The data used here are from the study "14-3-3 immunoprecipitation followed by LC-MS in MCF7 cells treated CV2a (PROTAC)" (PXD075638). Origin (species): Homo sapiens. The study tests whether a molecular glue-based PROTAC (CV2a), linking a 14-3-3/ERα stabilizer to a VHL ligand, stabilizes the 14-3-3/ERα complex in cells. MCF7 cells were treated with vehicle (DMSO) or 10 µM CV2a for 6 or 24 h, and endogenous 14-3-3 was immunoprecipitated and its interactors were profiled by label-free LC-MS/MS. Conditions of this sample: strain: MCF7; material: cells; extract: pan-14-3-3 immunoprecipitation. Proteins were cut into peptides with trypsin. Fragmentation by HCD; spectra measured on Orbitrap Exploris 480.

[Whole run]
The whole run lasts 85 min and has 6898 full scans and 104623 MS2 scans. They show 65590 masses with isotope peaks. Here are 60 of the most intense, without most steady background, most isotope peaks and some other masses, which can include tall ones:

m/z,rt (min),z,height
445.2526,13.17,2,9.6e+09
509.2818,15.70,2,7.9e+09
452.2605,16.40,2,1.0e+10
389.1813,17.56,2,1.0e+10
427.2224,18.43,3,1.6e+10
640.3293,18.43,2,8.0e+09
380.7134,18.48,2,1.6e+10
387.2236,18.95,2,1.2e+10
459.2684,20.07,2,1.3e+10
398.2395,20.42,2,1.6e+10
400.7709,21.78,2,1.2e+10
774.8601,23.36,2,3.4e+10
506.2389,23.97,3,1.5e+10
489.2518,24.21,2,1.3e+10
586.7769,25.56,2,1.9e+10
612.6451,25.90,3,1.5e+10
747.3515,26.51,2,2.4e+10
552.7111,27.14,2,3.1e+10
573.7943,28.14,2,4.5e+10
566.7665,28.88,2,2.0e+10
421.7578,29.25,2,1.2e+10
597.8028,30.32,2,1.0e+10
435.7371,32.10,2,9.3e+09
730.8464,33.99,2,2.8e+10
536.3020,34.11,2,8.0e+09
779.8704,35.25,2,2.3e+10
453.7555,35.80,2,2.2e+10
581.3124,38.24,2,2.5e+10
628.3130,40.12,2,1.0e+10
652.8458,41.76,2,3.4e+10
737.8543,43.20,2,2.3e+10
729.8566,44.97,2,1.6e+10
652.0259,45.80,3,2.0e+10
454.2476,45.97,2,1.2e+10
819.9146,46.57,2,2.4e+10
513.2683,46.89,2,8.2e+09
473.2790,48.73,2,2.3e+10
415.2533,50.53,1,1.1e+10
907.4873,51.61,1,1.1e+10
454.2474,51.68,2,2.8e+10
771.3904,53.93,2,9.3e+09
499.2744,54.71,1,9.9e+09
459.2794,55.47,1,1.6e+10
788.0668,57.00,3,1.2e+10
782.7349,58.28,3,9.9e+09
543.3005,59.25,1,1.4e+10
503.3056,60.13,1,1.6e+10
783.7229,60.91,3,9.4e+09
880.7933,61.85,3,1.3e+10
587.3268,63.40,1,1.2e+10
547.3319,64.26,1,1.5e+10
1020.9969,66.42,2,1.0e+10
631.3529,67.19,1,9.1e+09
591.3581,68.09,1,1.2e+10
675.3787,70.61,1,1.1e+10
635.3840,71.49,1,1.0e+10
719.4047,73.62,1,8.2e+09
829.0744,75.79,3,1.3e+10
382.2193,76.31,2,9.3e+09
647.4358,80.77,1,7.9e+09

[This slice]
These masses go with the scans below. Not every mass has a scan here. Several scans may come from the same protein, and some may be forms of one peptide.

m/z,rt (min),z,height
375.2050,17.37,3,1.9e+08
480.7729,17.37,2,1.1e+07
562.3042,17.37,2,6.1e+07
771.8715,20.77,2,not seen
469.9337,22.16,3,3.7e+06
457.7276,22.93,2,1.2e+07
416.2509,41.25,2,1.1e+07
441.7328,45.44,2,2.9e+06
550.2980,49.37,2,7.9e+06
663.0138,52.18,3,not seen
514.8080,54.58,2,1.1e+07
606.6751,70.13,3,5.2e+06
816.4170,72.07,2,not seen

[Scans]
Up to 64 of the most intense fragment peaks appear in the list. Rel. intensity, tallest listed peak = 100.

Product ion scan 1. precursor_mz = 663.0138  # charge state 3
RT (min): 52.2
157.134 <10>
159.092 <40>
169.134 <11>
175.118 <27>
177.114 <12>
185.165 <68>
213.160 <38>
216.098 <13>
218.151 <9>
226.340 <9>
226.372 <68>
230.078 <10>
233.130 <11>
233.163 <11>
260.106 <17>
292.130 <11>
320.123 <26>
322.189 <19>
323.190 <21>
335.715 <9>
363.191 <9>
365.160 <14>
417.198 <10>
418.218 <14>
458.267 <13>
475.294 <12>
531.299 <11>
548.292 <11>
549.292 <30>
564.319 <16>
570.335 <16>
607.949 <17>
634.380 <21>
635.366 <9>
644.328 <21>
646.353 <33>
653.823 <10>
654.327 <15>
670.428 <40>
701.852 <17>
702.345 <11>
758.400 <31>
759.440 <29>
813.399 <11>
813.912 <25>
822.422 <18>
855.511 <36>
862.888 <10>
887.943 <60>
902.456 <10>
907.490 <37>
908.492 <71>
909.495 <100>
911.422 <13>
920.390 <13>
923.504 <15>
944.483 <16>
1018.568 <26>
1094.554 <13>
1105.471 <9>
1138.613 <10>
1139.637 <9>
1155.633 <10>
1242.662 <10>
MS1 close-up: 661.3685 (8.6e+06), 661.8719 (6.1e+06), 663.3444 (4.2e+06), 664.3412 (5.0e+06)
Sequence: VLMQLC(+57.02)SHYGQPVLSVR, probability 99%
Peak assignments:
185.165  a2+
887.943  y15++
670.428  y6+
213.160  b2+
855.511  y8+
758.400  y13++
175.118  y1+
1018.568  y9+
813.912  b14++
822.422  y14++
701.852  y12++
944.483  y16++
1138.613  y10-NH3+
1155.633  y10+
1242.662  y11+
335.715  y6++

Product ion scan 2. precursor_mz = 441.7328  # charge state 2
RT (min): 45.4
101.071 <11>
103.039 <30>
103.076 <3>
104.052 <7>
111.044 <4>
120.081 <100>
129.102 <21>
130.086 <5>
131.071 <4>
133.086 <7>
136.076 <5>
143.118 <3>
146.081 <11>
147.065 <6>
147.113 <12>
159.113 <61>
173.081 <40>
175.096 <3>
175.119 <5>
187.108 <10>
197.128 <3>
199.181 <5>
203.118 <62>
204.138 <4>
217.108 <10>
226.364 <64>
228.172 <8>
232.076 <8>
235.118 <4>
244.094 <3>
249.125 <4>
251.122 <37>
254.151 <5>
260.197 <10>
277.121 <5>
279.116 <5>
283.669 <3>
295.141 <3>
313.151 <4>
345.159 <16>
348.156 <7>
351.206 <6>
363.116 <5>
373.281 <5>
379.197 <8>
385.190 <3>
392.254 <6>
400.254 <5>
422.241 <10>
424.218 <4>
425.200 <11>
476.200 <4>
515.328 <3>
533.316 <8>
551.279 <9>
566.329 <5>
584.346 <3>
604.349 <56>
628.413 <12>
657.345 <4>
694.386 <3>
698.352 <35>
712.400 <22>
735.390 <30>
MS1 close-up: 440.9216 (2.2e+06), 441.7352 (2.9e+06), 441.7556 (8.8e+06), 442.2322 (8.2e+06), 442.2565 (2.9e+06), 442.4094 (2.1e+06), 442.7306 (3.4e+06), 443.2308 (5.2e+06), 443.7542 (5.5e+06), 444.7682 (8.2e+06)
Sequence: FMAC(+57.02)LLK, probability 99%
Peak assignments:
120.081  Imm-F
604.349  y5+
251.122  a2+
735.390  y6+
129.102  y1-H2O+
345.159  int(AC(+57.02)L)
147.113  y1+
260.197  y2+
533.316  y4+
104.052  Imm-M
279.116  b2+
130.086  y1-NH3+
373.281  y3+
363.116  int(MAC(+57.02))
476.200  int(MAC(+57.02)L)

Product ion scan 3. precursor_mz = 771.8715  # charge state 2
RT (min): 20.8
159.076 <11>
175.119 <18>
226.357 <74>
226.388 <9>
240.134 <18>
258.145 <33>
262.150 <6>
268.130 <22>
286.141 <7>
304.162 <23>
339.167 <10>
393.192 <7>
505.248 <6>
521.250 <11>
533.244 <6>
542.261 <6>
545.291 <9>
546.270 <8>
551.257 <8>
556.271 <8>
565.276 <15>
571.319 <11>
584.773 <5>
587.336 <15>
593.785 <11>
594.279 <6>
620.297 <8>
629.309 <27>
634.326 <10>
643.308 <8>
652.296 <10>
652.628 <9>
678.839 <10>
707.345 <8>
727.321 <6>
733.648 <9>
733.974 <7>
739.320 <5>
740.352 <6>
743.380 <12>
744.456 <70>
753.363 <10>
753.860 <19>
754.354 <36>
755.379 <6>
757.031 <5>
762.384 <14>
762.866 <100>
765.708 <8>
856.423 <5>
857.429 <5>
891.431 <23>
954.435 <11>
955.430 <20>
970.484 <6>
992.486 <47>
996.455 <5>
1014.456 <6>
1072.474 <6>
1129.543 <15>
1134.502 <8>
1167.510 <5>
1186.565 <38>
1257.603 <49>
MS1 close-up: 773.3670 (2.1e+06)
Sequence: E(+57.02)VAGHTEQLQMSR, probability 45% / (+57.02)-EVAGHTEQLQMSR, probability 25%
Positional isomers that this scan does not fully resolve.
Peak assignments, taking the likeliest candidate:
762.866  p-H2O++
1257.603  y11+
992.486  y8+
1186.565  y10+
258.145  a2+
629.309  y11++
891.431  y7+
268.130  b2-H2O+
175.119  y1+
565.276  y9++
1129.543  y9+
762.384  y6+
593.785  y10++
159.076  a1+
521.250  y4+
634.326  y5+
339.167  b3-H2O+
678.839  y12++
620.297  y11-H2O++
556.271  y9-H2O++
551.257  b5+
286.141  b2+
393.192  y3+
262.150  y2+
533.244  b5-H2O+
584.773  y10-H2O++

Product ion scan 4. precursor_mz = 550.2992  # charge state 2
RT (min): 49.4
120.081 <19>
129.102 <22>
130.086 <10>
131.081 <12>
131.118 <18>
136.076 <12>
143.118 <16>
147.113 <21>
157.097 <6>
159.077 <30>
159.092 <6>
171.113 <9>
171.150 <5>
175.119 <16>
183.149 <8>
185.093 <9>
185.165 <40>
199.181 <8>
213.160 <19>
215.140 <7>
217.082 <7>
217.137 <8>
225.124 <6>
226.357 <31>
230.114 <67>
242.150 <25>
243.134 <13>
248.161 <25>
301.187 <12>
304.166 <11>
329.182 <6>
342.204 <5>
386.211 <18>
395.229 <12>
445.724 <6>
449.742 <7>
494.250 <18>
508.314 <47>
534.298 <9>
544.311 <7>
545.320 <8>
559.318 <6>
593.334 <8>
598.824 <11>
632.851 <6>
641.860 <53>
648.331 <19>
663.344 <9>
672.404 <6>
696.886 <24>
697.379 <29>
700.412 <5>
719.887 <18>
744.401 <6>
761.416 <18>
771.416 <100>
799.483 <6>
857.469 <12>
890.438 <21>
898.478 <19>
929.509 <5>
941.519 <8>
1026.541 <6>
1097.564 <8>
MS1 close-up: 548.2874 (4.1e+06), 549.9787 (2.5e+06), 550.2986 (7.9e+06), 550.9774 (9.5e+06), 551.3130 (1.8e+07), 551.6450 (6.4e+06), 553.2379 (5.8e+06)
Sequence: SAAVPELWAR, probability 99%
Peak assignments:
771.416  y6+
230.114  b3+
159.077  b2+
242.150  int(AAV)
386.211  y6++
175.119  y1+
301.187  a4+
131.081  a2+
545.320  y4+
941.519  y8+
159.092  Imm-W
329.182  b4+
Looks chimeric with: LVLEVAQHLGESTVR [z=3] - b2+ 213.160, y6+ 648.331, y7+ 761.416, y8+ 898.478, y9+ 1026.541, y10+ 1097.564

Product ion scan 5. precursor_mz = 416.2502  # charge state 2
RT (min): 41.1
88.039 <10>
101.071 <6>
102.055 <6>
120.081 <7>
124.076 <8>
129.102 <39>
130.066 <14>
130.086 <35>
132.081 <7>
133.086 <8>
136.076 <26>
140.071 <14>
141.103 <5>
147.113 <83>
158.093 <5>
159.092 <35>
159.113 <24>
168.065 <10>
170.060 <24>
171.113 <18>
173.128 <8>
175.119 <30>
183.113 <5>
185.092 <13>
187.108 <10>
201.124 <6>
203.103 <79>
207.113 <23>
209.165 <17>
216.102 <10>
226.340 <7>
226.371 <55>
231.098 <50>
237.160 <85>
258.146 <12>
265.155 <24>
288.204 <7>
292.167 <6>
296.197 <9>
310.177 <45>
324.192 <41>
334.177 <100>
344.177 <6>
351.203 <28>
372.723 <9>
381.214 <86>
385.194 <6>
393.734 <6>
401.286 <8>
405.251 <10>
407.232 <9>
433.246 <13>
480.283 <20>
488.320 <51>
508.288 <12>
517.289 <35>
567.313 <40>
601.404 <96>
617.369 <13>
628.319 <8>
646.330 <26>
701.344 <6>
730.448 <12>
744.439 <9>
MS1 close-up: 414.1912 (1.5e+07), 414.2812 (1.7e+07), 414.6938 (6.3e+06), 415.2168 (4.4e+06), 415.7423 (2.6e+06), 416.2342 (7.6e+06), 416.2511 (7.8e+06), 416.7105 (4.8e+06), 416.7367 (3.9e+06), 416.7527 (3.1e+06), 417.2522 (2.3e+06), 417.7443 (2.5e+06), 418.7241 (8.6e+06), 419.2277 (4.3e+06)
Sequence: TELSLLR, probability 99%
Peak assignments:
601.404  y5+
203.103  a2+
488.320  y4+
231.098  b2+
175.119  y1+
730.448  y6+
401.286  y3+
288.204  y2+
102.055  Imm-E
158.093  y1-NH3+

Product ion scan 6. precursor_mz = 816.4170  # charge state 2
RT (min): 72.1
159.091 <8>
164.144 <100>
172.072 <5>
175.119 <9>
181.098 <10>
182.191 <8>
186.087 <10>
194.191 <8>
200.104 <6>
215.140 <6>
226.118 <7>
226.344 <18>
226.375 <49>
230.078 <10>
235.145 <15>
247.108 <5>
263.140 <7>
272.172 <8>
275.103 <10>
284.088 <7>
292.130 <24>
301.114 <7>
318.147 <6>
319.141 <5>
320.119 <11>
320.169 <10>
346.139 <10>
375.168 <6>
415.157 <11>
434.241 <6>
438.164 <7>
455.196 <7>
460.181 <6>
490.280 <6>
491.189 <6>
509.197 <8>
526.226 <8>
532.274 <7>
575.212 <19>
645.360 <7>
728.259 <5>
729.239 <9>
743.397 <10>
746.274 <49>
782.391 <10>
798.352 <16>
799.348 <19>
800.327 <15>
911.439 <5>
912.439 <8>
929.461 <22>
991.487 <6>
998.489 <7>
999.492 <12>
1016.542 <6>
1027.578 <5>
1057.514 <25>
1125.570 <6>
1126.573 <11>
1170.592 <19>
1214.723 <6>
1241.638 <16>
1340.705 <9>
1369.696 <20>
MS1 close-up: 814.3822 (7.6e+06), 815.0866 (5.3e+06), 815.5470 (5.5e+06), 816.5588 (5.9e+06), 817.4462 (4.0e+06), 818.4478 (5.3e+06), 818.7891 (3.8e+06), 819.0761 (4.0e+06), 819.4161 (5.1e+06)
Sequence: VYGAALQFYEAFPR, probability 99%
Peak assignments:
1057.514  y8+
292.130  int(YGA)
929.461  y7+
1369.696  y12+
1170.592  y9+
1241.638  y10+
235.145  a2+
782.391  y6+
175.119  y1+
272.172  y2+
263.140  b2+
200.104  int(GAA)
490.280  y4+
911.439  y7-H2O+

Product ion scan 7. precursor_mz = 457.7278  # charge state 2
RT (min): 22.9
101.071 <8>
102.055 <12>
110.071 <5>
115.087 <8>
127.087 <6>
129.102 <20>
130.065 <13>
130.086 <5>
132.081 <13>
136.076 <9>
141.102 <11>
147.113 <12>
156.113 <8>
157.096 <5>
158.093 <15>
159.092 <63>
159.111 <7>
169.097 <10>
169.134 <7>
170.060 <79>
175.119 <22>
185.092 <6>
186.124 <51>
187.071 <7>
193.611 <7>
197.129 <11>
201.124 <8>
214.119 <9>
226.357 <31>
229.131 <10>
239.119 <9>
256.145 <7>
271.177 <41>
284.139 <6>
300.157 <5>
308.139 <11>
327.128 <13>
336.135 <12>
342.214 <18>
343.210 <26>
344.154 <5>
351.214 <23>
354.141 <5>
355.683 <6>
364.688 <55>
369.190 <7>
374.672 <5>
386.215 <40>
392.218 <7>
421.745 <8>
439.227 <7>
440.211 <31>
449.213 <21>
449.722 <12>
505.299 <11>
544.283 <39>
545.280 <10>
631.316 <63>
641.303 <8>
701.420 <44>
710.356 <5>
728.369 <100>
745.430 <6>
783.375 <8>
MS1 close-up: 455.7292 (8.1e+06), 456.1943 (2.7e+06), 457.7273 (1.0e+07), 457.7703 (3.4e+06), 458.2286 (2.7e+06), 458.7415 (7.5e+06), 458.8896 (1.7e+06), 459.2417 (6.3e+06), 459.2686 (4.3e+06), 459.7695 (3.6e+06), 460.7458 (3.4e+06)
Sequence: WPSGTPGGR, probability 99%
Peak assignments:
728.369  y8+
159.092  Imm-W
631.316  y7+
364.688  y8++
386.215  y4+
544.283  y6+
175.119  y1+
449.213  p-NH3++
158.093  y1-NH3+
256.145  a2+
369.190  y4-NH3+
193.611  y4++
284.139  b2+
355.683  y8-H2O++
710.356  y8-H2O+

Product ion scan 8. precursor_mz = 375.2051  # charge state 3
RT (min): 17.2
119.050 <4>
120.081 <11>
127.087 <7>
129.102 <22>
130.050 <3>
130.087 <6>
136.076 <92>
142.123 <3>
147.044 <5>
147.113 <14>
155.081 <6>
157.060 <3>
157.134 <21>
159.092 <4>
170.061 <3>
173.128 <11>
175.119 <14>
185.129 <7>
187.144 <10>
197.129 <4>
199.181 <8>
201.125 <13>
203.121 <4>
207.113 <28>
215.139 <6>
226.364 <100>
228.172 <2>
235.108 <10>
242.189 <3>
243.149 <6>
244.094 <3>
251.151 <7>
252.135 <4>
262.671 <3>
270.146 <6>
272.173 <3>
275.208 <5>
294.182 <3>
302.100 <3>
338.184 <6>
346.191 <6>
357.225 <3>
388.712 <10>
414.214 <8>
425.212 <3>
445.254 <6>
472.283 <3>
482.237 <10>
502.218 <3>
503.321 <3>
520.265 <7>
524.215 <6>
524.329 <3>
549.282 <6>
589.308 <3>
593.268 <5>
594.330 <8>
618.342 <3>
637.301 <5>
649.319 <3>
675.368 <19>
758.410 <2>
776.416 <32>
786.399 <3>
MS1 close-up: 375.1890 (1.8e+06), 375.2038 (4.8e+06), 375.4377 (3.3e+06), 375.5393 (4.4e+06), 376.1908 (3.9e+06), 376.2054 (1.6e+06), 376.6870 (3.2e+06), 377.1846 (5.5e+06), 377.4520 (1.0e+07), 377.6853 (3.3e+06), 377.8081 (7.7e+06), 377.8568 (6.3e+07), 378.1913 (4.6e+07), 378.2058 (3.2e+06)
Sequence: YALTGDEVKK, probability 99%
Peak assignments:
136.076  Imm-Y
776.416  y7+
207.113  a2+
129.102  y1-H2O+
675.368  y6+
147.113  y1+
388.712  y7++
235.108  b2+
130.087  y1-NH3+
338.184  y6++
445.254  y8++
275.208  y2+
503.321  y4+
618.342  y5+
302.100  int(GDE)
758.410  y7-H2O+

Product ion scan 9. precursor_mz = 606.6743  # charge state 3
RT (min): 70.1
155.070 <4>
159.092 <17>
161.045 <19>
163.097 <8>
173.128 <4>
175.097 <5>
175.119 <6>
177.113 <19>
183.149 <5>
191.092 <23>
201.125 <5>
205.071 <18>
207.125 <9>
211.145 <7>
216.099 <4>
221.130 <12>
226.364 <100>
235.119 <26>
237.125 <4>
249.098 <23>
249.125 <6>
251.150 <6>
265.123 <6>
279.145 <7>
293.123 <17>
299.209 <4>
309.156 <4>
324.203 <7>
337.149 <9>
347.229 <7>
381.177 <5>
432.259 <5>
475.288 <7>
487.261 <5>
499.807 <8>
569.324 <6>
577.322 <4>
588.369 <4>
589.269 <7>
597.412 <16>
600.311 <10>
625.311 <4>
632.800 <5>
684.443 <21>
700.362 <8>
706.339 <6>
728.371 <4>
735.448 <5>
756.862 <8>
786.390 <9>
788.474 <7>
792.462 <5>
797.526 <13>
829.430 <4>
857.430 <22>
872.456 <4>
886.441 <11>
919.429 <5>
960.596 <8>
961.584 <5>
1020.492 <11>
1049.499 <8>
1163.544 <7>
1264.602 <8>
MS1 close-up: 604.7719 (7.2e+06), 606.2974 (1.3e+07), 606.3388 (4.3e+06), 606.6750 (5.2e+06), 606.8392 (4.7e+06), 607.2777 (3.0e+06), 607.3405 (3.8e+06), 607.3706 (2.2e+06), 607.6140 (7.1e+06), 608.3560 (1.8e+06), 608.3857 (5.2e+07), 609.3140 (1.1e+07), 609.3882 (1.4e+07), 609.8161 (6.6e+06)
Sequence: RVESGAWAYLSPLVLR picked at isotope +1, probability 90%
Peak assignments:
857.430  b8+
684.443  y6+
159.092  Imm-W
597.412  y5+
797.526  y7+
1020.492  b9+
600.311  b6+
786.390  b7+
960.596  y8+
175.119  y1+
829.430  a8+
299.209  y5++
216.099  int(SGA)

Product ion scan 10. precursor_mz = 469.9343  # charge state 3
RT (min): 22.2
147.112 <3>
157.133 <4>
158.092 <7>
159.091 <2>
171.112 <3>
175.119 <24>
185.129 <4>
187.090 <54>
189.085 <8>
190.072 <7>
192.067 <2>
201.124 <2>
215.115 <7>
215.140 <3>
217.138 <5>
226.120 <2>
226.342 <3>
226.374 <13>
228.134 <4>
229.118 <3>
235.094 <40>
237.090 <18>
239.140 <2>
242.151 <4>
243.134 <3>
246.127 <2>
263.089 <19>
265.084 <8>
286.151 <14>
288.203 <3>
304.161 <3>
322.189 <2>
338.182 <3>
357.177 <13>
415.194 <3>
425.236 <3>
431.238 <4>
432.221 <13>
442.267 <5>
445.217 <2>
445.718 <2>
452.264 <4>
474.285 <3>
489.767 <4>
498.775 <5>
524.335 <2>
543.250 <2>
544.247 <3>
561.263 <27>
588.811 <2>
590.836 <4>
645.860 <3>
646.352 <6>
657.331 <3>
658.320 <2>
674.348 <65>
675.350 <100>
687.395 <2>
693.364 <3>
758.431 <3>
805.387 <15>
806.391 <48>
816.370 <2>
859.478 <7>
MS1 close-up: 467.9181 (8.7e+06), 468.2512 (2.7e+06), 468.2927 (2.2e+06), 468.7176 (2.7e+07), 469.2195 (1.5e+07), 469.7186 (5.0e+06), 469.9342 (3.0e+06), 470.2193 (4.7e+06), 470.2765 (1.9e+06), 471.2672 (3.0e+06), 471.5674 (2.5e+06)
Sequence: VQALHTAYHVLR, probability 90%
Peak assignments:
175.119  y1+
859.478  y7+
158.092  y1-NH3+
646.352  y11-NH3++
498.775  y8++
228.134  b2+
590.836  y10++
489.767  y8-H2O++
758.431  y6+
645.860  y11-H2O++
288.203  y2+
687.395  y5+
524.335  y4+
Looks chimeric with: MMLEQER [z=2] - b2+ 263.089, y2+ 304.161, y3+ 432.221, y4+ 561.263, y5+ 674.348, y6+ 805.387

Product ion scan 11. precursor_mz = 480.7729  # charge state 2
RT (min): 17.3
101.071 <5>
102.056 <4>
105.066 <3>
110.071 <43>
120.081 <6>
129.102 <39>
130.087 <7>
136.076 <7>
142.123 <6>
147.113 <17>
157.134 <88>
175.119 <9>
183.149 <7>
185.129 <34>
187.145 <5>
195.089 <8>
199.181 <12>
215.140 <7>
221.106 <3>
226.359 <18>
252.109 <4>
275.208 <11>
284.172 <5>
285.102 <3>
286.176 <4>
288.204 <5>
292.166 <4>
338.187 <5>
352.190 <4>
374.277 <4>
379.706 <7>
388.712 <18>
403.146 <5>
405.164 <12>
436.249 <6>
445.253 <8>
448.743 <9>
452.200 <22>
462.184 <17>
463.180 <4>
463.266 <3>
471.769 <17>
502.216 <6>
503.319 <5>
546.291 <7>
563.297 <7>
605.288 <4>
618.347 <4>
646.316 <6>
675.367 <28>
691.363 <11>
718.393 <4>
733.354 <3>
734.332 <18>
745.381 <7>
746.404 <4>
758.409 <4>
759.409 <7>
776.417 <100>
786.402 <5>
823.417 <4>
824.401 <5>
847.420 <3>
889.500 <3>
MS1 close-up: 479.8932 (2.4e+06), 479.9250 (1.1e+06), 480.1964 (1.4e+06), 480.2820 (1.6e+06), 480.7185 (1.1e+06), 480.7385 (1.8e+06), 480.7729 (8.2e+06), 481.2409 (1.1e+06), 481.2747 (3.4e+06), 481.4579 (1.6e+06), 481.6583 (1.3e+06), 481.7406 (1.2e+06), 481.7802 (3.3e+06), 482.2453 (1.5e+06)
Compared with scan 8, this peptide measures about 163.06 Da lighter. The two peak together, so the shorter may have broken off the longer in the ion source. Recurring here: scan 8's y2+, y4+, y5+, y6+, y6++, y7+, y7++ and y8++.
Sequence: ALTGDEVKK, probability 99%
Peak assignments:
776.417  y7+
157.134  a2+
129.102  y1-H2O+
185.129  b2+
675.367  y6+
388.712  y7++
471.769  p-H2O++
147.113  y1+
275.208  y2+
445.253  y8++
379.706  y7-H2O++
215.140  int(LT)
130.087  y1-NH3+
436.249  y8-H2O++
503.319  y4+
338.187  y6++
187.145  int(LT-CO)
403.146  int(TGDE)
618.347  y5+
374.277  y3+
102.056  Imm-E
758.409  y7-H2O+
286.176  b3+
889.500  y8+

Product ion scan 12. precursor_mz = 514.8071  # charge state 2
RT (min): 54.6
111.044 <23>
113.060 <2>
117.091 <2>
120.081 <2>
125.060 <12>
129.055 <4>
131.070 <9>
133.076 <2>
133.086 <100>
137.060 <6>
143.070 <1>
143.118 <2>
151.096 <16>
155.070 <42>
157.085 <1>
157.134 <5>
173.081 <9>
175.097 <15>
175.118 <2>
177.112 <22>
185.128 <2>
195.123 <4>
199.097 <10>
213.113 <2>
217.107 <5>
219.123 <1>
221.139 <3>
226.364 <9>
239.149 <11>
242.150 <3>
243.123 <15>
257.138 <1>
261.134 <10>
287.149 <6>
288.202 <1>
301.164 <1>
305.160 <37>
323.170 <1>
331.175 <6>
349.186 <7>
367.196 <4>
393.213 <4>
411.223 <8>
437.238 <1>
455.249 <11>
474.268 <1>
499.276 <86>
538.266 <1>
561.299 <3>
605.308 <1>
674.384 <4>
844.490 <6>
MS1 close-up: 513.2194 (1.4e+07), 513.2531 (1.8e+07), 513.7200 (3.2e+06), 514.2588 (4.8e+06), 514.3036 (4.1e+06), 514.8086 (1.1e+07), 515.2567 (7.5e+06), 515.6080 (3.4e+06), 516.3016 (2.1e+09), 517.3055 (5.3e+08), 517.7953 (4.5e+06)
Sequence: ALGLLSAVER, probability 90%
Peak assignments:
844.490  y8+
157.134  a2+
674.384  y6+
561.299  y5+
242.150  b3+
185.128  b2+
175.118  y1+
474.268  y4+

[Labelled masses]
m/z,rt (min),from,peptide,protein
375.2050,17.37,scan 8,YALTGDEVKK,RPS4X (or a close relative)
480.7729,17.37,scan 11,ALTGDEVKK,RPS4X (or a close relative)
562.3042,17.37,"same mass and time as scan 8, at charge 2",YALTGDEVKK,RPS4X (or a close relative)
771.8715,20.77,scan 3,E(+57.02)VAGHTEQLQMSR (only a guess),"KRT19 (or a close relative), if the peptide is right"
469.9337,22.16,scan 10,VQALHTAYHVLR,DENND4B
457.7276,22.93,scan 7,WPSGTPGGR,DENND4B
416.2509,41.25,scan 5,TELSLLR,TAPT1
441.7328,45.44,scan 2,FMAC(+57.02)LLK,DENND4B
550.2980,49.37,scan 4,SAAVPELWAR,DENND4B
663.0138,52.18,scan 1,VLMQLC(+57.02)SHYGQPVLSVR,DENND4B
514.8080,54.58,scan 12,ALGLLSAVER,DENND4B
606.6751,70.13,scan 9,RVESGAWAYLSPLVLR picked at isotope +1,DENND4B
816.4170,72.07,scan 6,VYGAALQFYEAFPR,DENND4B

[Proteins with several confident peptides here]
- Scans 1, 2, 4, 6, 7, 9, 10 and 12: 8 peptides of DENN domain-containing protein 4B (DENND4B, O75064). These scans cover residues 271-284, 294-303, 573-579, 756-765, 790-801, 818-834, 863-871 and 1258-1273 of its 1496 residues.
- Scans 8 and 11: 2 peptides of Small ribosomal subunit protein eS4, X isoform (RPS4X, P62701). These scans cover residues 54-63 of its 263 residues. Each could also come from a close relative.